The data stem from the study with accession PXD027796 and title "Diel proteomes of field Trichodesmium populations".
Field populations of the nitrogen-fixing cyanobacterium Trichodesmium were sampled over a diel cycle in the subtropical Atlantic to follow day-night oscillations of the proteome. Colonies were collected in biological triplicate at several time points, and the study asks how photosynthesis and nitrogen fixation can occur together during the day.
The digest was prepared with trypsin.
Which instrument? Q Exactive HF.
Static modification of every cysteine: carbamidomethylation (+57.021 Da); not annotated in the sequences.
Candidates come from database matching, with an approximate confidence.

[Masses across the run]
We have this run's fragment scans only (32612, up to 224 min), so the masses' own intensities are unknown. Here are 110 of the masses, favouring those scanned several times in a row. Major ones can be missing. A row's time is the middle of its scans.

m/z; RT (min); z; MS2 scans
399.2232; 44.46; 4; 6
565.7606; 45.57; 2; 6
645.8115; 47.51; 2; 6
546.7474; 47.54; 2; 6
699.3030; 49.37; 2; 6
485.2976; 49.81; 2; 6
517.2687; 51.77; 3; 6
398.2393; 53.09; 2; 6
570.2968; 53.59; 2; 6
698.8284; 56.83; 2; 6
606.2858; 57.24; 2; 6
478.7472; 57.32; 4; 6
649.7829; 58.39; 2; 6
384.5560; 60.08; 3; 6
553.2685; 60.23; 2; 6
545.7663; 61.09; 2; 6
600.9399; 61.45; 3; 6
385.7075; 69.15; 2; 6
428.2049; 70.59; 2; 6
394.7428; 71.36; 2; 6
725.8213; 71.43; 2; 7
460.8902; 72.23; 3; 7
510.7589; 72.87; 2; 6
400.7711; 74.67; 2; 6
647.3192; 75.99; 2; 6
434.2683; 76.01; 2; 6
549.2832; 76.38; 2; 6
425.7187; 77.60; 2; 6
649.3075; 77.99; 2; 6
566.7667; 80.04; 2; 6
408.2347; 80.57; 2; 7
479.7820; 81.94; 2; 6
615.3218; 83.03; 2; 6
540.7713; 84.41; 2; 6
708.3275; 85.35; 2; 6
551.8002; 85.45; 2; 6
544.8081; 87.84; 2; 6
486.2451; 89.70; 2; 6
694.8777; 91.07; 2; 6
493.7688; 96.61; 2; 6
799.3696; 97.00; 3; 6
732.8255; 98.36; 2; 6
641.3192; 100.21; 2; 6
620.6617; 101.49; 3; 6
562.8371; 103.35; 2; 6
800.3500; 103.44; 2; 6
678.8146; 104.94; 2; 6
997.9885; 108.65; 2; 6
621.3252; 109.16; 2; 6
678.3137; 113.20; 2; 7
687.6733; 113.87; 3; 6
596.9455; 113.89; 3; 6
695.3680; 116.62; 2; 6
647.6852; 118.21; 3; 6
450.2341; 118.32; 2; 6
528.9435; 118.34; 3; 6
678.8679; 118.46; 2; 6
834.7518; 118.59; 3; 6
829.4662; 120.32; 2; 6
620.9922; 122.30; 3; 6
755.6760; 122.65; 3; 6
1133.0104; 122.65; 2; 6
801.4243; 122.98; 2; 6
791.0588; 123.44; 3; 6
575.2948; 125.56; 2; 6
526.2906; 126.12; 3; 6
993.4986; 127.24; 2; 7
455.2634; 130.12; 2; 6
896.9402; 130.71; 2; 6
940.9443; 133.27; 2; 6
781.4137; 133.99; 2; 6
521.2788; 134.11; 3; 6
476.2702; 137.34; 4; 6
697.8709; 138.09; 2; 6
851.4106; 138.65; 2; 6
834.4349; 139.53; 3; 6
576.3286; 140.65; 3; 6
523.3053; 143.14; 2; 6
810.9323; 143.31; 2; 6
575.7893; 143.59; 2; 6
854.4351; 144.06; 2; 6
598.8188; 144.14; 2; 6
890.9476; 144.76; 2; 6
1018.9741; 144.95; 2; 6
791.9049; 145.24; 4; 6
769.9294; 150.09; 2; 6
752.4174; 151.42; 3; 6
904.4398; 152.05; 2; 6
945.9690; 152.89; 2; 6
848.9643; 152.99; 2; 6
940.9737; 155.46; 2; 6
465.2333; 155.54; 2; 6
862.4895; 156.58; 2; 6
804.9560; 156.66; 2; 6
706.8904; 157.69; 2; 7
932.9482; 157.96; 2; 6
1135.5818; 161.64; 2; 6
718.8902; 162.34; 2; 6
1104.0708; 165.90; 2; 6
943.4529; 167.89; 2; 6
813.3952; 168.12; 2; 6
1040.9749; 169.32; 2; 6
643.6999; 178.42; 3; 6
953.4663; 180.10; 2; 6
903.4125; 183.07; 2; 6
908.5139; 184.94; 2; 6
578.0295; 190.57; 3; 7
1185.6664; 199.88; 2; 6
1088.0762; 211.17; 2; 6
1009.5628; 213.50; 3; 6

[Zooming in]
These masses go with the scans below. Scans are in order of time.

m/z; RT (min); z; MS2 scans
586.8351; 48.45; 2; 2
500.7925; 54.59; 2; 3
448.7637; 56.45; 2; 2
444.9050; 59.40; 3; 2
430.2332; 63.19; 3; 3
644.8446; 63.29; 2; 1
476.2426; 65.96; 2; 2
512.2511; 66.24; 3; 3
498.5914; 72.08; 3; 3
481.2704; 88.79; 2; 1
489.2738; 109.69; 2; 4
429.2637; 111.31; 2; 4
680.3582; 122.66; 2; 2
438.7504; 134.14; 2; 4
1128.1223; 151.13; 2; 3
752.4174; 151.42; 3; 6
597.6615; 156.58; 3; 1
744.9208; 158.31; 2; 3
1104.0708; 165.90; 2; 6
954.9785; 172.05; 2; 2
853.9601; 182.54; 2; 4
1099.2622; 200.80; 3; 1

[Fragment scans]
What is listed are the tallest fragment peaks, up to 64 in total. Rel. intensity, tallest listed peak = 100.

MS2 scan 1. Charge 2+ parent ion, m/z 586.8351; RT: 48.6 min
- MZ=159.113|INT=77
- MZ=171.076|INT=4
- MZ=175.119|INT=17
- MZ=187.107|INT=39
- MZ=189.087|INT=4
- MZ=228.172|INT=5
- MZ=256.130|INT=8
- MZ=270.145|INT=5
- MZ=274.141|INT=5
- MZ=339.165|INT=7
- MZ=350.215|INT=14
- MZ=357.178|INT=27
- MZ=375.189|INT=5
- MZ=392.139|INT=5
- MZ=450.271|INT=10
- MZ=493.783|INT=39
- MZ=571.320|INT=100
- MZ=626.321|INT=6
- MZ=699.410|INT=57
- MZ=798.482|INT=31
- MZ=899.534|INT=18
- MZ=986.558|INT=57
Candidates:
1. SVSTVKPLGER 0.99
Fragment assignments: 175.119 = y1 | 571.320 = y5 | 350.215 = y6(2+) | 798.482 = y7 | 899.534 = y8 | 450.271 = y8(2+) | 986.558 = y9 | 493.783 = y9(2+) | 187.107 = b2 | 274.141 = b3 | 375.189 = b4 | 699.410 = b7 | 256.130 = b3-H2O | 357.178 = b4-H2O | 159.113 = a2 | 171.076 = internal ST-H2O | 189.087 = internal ST | 228.172 = internal VK

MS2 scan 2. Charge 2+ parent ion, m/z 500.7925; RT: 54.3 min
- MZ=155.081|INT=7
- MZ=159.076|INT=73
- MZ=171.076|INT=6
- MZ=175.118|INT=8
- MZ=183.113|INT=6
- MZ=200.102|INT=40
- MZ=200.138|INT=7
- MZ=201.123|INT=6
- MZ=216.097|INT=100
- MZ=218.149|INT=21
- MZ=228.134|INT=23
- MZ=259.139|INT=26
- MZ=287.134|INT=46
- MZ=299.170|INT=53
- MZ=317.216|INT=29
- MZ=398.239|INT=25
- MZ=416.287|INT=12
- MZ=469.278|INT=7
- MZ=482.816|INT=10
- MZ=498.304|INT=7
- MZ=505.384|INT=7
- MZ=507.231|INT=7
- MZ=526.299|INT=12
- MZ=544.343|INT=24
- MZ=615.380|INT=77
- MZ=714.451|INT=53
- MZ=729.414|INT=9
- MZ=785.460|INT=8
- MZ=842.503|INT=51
Candidates:
1. SAGAVAQVVAK 0.99
Fragment assignments: 218.149 = y2 | 317.216 = y3 | 416.287 = y4 | 544.343 = y5 | 615.380 = y6 | 714.451 = y7 | 842.503 = y9 | 159.076 = b2 | 216.097 = b3 | 287.134 = b4 | 200.138 = y2-H2O | 201.123 = y2-NH3 | 259.139 = a4 | 200.102 = internal AQ | 228.134 = internal QV | 299.170 = internal VAQ | 398.239 = internal VAQV

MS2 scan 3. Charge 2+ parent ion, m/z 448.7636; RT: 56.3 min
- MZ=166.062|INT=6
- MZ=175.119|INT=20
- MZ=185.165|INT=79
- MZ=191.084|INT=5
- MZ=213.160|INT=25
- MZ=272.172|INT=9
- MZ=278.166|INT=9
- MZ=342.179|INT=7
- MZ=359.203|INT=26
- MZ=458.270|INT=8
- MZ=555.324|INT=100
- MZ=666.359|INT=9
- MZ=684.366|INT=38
Candidates:
1. VIEPVSPR 0.99
Fragment assignments: 175.119 = y1 | 272.172 = y2 | 359.203 = y3 | 458.270 = y4 | 555.324 = y5 | 278.166 = y5(2+) | 684.366 = y6 | 213.160 = b2 | 342.179 = y3-NH3 | 666.359 = y6-H2O | 185.165 = a2

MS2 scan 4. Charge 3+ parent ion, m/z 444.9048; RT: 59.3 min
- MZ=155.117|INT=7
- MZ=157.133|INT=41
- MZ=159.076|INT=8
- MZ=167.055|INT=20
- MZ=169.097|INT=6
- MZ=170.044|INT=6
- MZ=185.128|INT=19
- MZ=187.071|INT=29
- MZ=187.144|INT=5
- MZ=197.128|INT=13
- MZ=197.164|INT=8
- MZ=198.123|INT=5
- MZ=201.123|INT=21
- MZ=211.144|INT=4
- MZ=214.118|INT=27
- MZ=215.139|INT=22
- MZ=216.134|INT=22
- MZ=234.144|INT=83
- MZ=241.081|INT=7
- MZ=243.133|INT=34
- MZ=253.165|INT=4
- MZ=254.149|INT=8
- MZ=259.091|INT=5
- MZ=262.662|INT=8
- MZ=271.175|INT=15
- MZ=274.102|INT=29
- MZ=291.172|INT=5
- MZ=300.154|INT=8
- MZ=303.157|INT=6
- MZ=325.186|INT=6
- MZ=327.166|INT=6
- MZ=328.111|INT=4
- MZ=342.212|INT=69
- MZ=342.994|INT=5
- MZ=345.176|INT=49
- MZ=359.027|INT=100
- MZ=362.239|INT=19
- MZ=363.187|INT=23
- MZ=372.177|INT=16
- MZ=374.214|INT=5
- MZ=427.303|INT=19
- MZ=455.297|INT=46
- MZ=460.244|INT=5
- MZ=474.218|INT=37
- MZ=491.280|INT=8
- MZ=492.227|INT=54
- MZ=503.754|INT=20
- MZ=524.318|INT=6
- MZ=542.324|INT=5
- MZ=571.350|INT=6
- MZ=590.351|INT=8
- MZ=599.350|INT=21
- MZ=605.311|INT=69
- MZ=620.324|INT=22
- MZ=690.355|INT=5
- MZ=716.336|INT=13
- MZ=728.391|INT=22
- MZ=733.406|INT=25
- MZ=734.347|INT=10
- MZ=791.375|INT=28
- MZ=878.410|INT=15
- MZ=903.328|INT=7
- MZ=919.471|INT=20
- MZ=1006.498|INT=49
Candidates: none found

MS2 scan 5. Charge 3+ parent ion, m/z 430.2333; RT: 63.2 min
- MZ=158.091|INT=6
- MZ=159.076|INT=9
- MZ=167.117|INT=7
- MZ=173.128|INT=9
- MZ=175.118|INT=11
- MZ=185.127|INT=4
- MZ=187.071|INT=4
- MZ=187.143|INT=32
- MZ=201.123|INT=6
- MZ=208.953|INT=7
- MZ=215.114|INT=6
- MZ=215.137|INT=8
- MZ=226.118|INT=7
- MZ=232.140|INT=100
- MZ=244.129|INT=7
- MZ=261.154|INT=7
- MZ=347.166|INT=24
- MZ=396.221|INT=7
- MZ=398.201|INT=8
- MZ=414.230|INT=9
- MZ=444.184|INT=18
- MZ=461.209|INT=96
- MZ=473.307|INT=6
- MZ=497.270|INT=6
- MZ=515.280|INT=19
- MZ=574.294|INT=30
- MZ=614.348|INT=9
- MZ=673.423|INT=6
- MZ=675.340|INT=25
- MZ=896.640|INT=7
Candidates:
1. ADKVTVTLNDGR 0.99
Fragment assignments: 175.118 = y1 | 232.140 = y2 | 347.166 = y3 | 461.209 = y4 | 574.294 = y5 | 675.340 = y6 | 187.071 = b2 | 414.230 = b4 | 515.280 = b5 | 614.348 = b6 | 158.091 = y1-NH3 | 215.114 = y2-NH3 | 444.184 = y4-NH3 | 396.221 = b4-H2O | 497.270 = b5-H2O | 159.076 = a2 | 173.128 = internal VT-CO | 187.143 = internal TL-CO | 201.123 = internal VT | 215.137 = internal TL | 244.129 = internal DK

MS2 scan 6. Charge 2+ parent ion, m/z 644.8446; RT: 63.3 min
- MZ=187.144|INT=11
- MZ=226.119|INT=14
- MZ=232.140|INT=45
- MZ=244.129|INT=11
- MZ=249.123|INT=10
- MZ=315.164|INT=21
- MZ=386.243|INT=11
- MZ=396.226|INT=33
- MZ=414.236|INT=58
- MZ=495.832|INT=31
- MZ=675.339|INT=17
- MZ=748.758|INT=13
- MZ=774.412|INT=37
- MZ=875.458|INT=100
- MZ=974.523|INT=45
The same neutral mass as scan 5, at another charge and at about the same time. Shared peaks include scan 5's b4, y2 and y6.
Candidates:
1. ADKVTVTLNDGR 0.90
Fragment assignments: 232.140 = y2 | 675.339 = y6 | 774.412 = y7 | 875.458 = y8 | 974.523 = y9 | 315.164 = b3 | 414.236 = b4 | 396.226 = b4-H2O | 244.129 = internal DK

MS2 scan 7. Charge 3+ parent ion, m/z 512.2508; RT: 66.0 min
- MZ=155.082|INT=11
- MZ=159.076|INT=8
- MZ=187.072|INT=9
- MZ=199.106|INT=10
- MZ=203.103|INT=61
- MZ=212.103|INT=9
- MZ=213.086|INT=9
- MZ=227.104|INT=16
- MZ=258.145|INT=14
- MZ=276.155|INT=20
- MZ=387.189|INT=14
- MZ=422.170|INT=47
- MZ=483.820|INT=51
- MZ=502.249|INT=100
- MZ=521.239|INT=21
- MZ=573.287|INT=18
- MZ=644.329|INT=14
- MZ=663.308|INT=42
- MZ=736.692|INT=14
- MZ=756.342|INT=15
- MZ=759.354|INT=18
Candidates: unidentified

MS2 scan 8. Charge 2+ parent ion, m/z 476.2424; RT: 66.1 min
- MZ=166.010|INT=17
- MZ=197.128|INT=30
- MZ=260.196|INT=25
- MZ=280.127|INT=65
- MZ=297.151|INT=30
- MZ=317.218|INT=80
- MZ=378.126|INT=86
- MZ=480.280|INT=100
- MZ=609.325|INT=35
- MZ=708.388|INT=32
Candidates:
1. ENVEYGLK 0.50
2. ADGVEYAVK 0.50
More than one peptide fits the precursor and some of the fragments.
Fragment assignments under the best match: 260.196 = y2 | 317.218 = y3 | 480.280 = y4 | 609.325 = y5 | 708.388 = y6

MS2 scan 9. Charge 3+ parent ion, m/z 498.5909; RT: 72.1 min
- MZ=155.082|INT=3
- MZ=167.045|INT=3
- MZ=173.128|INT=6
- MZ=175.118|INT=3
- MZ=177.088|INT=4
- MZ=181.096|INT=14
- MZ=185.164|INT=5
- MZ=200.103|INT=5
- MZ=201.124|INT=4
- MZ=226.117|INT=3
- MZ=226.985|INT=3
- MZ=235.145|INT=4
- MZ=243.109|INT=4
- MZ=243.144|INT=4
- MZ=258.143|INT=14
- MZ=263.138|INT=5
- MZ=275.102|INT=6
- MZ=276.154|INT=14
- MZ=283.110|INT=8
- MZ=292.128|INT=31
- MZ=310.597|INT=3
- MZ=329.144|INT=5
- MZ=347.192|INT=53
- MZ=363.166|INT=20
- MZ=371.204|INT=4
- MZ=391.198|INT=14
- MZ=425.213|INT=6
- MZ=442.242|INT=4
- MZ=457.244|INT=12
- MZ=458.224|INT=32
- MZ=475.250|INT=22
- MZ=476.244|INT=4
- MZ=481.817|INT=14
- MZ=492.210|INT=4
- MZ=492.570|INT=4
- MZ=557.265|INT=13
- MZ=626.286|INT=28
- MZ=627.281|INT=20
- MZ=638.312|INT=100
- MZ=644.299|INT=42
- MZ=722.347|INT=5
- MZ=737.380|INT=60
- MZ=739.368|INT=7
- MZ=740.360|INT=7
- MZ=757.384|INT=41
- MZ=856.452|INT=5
Candidates:
1. KNQADSLVYQAEK 0.99
Fragment assignments: 276.154 = y2 | 347.192 = y3 | 475.250 = y4 | 638.312 = y5 | 737.380 = y6 | 243.144 = b2 | 371.204 = b3 | 442.242 = b4 | 557.265 = b5 | 644.299 = b6 | 757.384 = b7 | 856.452 = b8 | 258.143 = y2-H2O | 457.244 = y4-H2O | 458.224 = y4-NH3 | 226.117 = b2-NH3 | 425.213 = b4-NH3 | 626.286 = b6-H2O | 739.368 = b7-H2O | 740.360 = b7-NH3 | 173.128 = internal SL-CO | 200.103 = internal QA | 201.124 = internal SL | 235.145 = internal VY-CO | 243.109 = internal NQ | 263.138 = internal VY | 292.128 = internal YQ | 329.144 = internal QAE | 363.166 = internal YQA | 391.198 = internal VYQ | 492.210 = internal YQAE

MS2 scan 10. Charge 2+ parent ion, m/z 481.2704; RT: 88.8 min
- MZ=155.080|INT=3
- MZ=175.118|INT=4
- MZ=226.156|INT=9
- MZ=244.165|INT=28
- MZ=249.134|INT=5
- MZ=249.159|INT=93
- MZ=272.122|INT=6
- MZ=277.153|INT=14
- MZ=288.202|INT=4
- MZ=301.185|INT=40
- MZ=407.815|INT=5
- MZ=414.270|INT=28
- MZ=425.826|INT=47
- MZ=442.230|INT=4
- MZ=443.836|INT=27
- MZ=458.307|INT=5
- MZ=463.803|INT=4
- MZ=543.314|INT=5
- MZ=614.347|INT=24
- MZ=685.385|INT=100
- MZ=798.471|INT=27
Candidates:
1. YLAAELGPK 0.99
Fragment assignments: 244.165 = y2 | 301.185 = y3 | 414.270 = y4 | 543.314 = y5 | 614.347 = y6 | 685.385 = y7 | 798.471 = y8 | 277.153 = b2 | 226.156 = y2-H2O | 249.159 = a2 | 155.080 = internal GP | 272.122 = internal AAE

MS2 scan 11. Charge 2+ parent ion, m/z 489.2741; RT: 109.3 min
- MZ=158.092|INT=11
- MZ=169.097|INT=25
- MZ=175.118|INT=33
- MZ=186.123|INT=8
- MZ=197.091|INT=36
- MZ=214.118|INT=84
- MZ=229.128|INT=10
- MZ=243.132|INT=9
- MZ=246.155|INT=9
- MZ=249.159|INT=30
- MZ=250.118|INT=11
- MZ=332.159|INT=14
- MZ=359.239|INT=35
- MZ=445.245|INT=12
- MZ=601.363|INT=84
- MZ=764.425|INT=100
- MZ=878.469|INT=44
Candidates:
1. VNYIELAR 0.99
Fragment assignments: 175.118 = y1 | 246.155 = y2 | 359.239 = y3 | 601.363 = y5 | 764.425 = y6 | 878.469 = y7 | 214.118 = b2 | 158.092 = y1-NH3 | 229.128 = y2-NH3 | 197.091 = b2-NH3 | 186.123 = a2 | 243.132 = internal IE

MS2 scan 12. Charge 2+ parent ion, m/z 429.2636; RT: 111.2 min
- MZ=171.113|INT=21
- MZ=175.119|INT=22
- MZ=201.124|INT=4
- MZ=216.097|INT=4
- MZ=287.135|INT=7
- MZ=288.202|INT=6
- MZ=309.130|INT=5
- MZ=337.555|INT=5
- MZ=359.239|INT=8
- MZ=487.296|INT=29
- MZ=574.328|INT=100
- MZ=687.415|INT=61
Candidates:
1. GLLSQALR 0.99
Fragment assignments: 175.119 = y1 | 288.202 = y2 | 359.239 = y3 | 487.296 = y4 | 574.328 = y5 | 687.415 = y6 | 171.113 = b2 | 201.124 = internal LS | 216.097 = internal SQ | 287.135 = internal SQA

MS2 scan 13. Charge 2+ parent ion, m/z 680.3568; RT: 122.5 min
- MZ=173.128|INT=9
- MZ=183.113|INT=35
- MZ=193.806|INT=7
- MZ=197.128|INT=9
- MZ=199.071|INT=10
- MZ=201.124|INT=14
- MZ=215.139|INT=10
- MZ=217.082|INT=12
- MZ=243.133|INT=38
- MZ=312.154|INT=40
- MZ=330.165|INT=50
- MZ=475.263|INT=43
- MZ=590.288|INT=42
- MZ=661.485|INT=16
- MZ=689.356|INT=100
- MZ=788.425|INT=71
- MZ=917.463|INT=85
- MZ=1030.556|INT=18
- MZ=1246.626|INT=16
Candidates:
1. LSELEVVDATAGR 0.99
Fragment assignments: 475.263 = y5 | 590.288 = y6 | 689.356 = y7 | 788.425 = y8 | 917.463 = y9 | 1030.556 = y10 | 1246.626 = y12 | 201.124 = b2 | 330.165 = b3 | 183.113 = b2-H2O | 312.154 = b3-H2O | 173.128 = a2 | 199.071 = internal SE-H2O | 215.139 = internal EL-CO | 217.082 = internal SE | 243.133 = internal EL

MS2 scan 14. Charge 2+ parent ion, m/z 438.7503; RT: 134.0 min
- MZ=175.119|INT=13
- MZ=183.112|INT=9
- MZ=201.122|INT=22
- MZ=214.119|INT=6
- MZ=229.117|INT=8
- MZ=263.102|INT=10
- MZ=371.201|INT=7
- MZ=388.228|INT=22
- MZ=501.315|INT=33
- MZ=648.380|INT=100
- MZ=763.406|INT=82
Candidates:
1. IDFLNVR 0.99
Fragment assignments: 175.119 = y1 | 388.228 = y3 | 501.315 = y4 | 648.380 = y5 | 763.406 = y6 | 229.117 = b2 | 371.201 = y3-NH3 | 201.122 = a2 | 214.119 = internal NV | 263.102 = internal DF

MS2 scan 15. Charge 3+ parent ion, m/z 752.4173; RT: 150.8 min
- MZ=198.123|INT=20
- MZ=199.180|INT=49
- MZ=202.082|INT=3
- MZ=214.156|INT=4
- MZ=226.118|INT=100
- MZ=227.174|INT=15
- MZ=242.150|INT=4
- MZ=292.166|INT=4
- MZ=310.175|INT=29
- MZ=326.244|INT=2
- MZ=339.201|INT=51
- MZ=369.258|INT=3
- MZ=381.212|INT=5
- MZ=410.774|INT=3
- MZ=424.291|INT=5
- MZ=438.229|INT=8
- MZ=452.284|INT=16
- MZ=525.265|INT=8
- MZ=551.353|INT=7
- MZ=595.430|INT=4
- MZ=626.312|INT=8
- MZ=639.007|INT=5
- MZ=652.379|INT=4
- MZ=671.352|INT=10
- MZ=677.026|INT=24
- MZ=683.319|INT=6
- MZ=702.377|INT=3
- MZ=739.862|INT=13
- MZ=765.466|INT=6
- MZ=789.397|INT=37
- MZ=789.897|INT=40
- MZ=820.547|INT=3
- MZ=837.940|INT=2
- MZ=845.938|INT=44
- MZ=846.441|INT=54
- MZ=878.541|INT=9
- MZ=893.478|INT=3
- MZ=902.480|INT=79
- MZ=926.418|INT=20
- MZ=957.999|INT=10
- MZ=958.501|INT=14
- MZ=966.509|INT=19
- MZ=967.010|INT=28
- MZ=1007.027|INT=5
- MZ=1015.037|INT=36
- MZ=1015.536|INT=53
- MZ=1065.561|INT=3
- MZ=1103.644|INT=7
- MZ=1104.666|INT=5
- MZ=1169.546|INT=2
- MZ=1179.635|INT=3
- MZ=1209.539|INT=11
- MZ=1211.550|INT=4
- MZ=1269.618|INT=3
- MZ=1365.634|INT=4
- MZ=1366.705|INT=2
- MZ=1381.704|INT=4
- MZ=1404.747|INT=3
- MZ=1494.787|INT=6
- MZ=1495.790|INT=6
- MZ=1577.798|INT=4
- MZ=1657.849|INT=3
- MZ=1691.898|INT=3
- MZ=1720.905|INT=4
Candidates:
1. LIPQLIVIRPADGNETSGAYK 0.99
Fragment assignments: 310.175 = y2 | 381.212 = y3 | 438.229 = y4 | 525.265 = y5 | 626.312 = y6 | 926.418 = y9 | 1209.539 = y12 | 1365.634 = y13 | 683.319 = y13(2+) | 739.862 = y14(2+) | 1577.798 = y15 | 789.397 = y15(2+) | 845.938 = y16(2+) | 902.480 = y17(2+) | 966.509 = y18(2+) | 1015.037 = y19(2+) | 677.026 = y19(3+) | 227.174 = b2 | 452.284 = b4 | 292.166 = y2-H2O | 893.478 = y17-H2O(2+) | 957.999 = y18-NH3(2+) | 199.180 = a2 | 424.291 = a4 | 198.123 = internal PQ-CO | 214.156 = internal QL-CO | 226.118 = internal PQ | 242.150 = internal QL | 326.244 = internal LIV | 339.201 = internal IPQ | 369.258 = internal VIR | 551.353 = internal PQLIV | 789.897 = y15(2+)+i | 846.441 = y16(2+)+i | 958.501 = y18-NH3(2+)+i | 967.010 = y18(2+)+i | 1015.536 = y19(2+)+i

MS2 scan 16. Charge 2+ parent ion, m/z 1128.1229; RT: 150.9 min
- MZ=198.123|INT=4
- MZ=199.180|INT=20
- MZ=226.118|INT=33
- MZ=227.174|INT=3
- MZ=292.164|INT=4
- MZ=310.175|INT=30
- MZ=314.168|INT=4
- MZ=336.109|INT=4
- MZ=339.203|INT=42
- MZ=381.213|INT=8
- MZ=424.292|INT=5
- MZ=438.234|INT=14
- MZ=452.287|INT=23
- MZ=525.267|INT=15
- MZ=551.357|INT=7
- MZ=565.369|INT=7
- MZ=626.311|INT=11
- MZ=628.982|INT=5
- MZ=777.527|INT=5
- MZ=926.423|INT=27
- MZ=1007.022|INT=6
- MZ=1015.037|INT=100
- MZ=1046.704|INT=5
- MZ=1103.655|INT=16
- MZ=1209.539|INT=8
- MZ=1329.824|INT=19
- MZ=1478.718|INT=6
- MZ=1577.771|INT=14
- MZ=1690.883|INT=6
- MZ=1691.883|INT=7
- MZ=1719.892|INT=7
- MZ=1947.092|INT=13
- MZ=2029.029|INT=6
The same neutral mass as scan 15, at another charge and at about the same time. The peaks in common include that scan's y3, y4, y5, y6, y9, y12, y15 and y19(2+).
Candidates:
1. LIPQLIVIRPADGNETSGAYK 0.99
Fragment assignments: 310.175 = y2 | 381.213 = y3 | 438.234 = y4 | 525.267 = y5 | 626.311 = y6 | 926.423 = y9 | 1209.539 = y12 | 1478.718 = y14 | 1577.771 = y15 | 1690.883 = y16 | 1015.037 = y19(2+) | 227.174 = b2 | 452.287 = b4 | 565.369 = b5 | 777.527 = b7 | 1046.704 = b9 | 1329.824 = b12 | 292.164 = y2-H2O | 199.180 = a2 | 424.292 = a4 | 198.123 = internal PQ-CO | 226.118 = internal PQ | 339.203 = internal IPQ | 551.357 = internal PQLIV | 1691.883 = y16+i

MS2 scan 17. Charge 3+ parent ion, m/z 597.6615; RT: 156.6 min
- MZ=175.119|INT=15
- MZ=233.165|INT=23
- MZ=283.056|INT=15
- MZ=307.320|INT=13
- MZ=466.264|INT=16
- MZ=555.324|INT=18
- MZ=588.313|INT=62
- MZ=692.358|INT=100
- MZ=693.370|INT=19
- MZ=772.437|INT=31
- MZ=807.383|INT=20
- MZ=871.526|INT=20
Candidates:
1. KM[+15.9949]LAQLAVLDPETFAK 0.90
Fragment assignments: 466.264 = y4 | 692.358 = y6 | 807.383 = y7 | 588.313 = b5 | 772.437 = b7 | 693.370 = y13-NH3(2+)

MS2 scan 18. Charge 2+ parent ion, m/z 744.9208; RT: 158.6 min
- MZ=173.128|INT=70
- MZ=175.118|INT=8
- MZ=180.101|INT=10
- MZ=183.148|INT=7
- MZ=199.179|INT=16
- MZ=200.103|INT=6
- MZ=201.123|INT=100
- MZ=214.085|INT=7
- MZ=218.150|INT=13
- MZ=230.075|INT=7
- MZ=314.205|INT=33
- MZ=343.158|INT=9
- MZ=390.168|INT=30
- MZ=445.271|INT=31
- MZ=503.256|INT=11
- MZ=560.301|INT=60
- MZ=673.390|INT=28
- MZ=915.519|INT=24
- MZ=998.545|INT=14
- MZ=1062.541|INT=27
Candidates:
1. TVIIM[+15.9949]ELIN[+0.9840]NIAK 0.45
2. TVLIM[+15.9949]ELIN[+0.9840]NIAK 0.45
3. TVIIM[+15.9949]ELINN[+0.9840]IAK 0.05
Fragment assignments under the best match: 218.150 = y2 | 445.271 = y4 | 560.301 = y5 | 673.390 = y6 | 915.519 = y8 | 1062.541 = y9 | 201.123 = b2 | 314.205 = b3 | 998.545 = y9-CH4SO | 173.128 = a2 | 230.075 = internal N[+0.9840]N | 343.158 = internal IN[+0.9840]N | 390.168 = internal IM[+15.9949]E

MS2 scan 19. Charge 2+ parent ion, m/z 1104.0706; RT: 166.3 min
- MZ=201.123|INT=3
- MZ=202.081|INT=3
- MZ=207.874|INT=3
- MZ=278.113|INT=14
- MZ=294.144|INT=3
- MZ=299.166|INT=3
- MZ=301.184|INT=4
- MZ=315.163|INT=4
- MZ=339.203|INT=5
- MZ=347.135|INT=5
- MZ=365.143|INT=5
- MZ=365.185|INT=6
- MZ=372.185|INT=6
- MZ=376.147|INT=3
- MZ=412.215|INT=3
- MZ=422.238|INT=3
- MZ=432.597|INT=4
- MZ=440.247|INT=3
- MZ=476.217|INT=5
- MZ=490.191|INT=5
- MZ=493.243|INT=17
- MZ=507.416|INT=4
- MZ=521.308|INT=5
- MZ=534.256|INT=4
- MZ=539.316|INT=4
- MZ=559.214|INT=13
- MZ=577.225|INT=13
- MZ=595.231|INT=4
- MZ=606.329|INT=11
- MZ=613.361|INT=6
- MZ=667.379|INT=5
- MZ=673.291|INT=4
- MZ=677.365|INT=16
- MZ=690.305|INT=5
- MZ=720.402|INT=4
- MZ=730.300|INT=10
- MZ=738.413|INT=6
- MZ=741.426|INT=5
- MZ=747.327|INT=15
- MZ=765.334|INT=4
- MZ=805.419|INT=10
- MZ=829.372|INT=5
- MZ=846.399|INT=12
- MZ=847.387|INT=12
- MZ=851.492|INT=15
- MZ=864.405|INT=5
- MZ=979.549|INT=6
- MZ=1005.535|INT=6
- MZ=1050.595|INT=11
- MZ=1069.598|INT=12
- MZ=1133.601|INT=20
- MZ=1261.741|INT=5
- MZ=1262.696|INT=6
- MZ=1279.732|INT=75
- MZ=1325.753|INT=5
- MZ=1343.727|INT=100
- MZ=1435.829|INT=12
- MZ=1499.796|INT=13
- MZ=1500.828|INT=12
Candidates:
1. ETYNSLGVPIGATVQAIQAM[+15.9949]K 0.99
Fragment assignments: 294.144 = y2 | 365.185 = y3 | 493.243 = y4 | 606.329 = y5 | 677.365 = y6 | 805.419 = y7 | 1005.535 = y9 | 1133.601 = y11 | 1343.727 = y13 | 1499.796 = y15 | 595.231 = b5 | 765.334 = b7 | 864.405 = b8 | 301.184 = y3-CH4SO | 476.217 = y4-NH3 | 613.361 = y6-CH4SO | 741.426 = y7-CH4SO | 1069.598 = y11-CH4SO | 1279.732 = y13-CH4SO | 376.147 = b3-H2O | 490.191 = b4-H2O | 577.225 = b5-H2O | 690.305 = b6-H2O | 747.327 = b7-H2O | 846.399 = b8-H2O | 847.387 = b8-NH3 | 201.123 = internal SL | 202.081 = internal NS | 278.113 = internal YN | 315.163 = internal NSL | 339.203 = internal PIGA | 347.135 = internal QAM[+15.9949] | 365.143 = internal YNS | 372.185 = internal NSLG | 440.247 = internal PIGAT | 539.316 = internal PIGATV

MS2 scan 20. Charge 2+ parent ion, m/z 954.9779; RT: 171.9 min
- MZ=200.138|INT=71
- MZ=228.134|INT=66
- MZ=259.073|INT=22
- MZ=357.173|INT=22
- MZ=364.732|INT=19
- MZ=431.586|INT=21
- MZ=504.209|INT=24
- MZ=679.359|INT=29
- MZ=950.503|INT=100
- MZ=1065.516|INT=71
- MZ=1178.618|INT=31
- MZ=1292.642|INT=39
Candidates:
1. NIEM[+15.9949]LNLDGSLFTQQR[+14.0157] 0.20
2. NIEM[+15.9949]LNLD[+14.0157]GSLFTQQR 0.10
Too few site-determining ions to place the modification firmly.
Fragment assignments under the best match: 950.503 = y8 | 1065.516 = y9 | 1178.618 = y10 | 1292.642 = y11 | 228.134 = b2 | 357.173 = b3 | 504.209 = b4 | 200.138 = a2

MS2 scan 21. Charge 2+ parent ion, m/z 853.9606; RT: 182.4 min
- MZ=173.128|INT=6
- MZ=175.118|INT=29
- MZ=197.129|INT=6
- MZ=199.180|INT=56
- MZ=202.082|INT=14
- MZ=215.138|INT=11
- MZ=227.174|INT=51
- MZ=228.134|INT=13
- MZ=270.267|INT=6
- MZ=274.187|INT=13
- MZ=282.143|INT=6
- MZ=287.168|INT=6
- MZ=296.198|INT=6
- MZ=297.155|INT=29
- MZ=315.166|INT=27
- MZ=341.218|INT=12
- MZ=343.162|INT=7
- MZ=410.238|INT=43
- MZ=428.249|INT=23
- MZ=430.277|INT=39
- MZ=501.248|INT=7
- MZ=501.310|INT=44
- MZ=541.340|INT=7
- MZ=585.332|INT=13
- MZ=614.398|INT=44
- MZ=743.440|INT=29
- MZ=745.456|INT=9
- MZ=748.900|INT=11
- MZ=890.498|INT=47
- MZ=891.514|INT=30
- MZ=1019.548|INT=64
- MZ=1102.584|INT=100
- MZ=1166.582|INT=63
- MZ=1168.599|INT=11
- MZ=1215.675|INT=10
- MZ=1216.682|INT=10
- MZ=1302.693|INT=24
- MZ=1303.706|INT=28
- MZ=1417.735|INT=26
Candidates:
1. LLNSIM[+15.9949]EFELAGVVR 0.99
Fragment assignments: 175.118 = y1 | 274.187 = y2 | 430.277 = y4 | 501.310 = y5 | 614.398 = y6 | 743.440 = y7 | 890.498 = y8 | 1019.548 = y9 | 1166.582 = y10 | 227.174 = b2 | 341.218 = b3 | 428.249 = b4 | 1102.584 = y10-CH4SO | 1215.675 = y11-CH4SO | 410.238 = b4-H2O | 199.180 = a2 | 202.082 = internal NS | 228.134 = internal LN | 297.155 = internal LNS-H2O | 315.166 = internal LNS | 1216.682 = y11-CH4SO+i

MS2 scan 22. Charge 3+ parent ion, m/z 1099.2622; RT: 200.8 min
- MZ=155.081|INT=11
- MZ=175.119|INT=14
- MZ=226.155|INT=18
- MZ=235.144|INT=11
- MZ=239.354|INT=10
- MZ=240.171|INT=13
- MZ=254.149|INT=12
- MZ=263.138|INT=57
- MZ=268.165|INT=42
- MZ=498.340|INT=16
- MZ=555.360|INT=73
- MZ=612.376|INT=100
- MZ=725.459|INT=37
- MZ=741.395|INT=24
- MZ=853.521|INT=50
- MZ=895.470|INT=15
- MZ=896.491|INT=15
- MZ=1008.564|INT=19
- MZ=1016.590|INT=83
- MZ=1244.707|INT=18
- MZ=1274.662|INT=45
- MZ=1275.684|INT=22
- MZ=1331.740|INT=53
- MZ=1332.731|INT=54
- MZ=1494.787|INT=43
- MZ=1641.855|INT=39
Candidates:
1. VYVATPKPPGTYPGIIFYSDIYQLGGPIIR 0.90
Fragment assignments: 175.119 = y1 | 498.340 = y4 | 555.360 = y5 | 612.376 = y6 | 725.459 = y7 | 853.521 = y8 | 1016.590 = y9 | 1244.707 = y11 | 1331.740 = y12 | 1494.787 = y13 | 1641.855 = y14 | 263.138 = b2 | 1274.662 = b12 | 235.144 = a2 | 155.081 = internal PG | 226.155 = internal PK | 268.165 = internal PGI

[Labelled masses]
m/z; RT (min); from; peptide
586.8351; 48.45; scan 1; SVSTVKPLGER
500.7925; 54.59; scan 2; SAGAVAQVVAK
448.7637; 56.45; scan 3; VIEPVSPR
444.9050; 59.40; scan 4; unknown
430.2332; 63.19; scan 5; ADKVTVTLNDGR
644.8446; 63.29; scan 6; ADKVTVTLNDGR
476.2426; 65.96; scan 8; ENVEYGLK (uncertain)
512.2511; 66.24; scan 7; unknown
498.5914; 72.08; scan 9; KNQADSLVYQAEK
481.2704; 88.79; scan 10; YLAAELGPK
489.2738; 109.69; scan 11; VNYIELAR
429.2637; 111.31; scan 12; GLLSQALR
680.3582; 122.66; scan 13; LSELEVVDATAGR
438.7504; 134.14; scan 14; IDFLNVR
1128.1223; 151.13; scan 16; LIPQLIVIRPADGNETSGAYK
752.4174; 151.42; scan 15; LIPQLIVIRPADGNETSGAYK
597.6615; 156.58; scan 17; KM[+15.9949]LAQLAVLDPETFAK
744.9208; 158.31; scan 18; TVIIM[+15.9949]ELIN[+0.9840]NIAK (site uncertain)
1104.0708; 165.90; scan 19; ETYNSLGVPIGATVQAIQAM[+15.9949]K
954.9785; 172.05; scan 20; NIEM[+15.9949]LNLDGSLFTQQR[+14.0157] (only a guess)
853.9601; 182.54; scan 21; LLNSIM[+15.9949]EFELAGVVR
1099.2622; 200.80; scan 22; VYVATPKPPGTYPGIIFYSDIYQLGGPIIR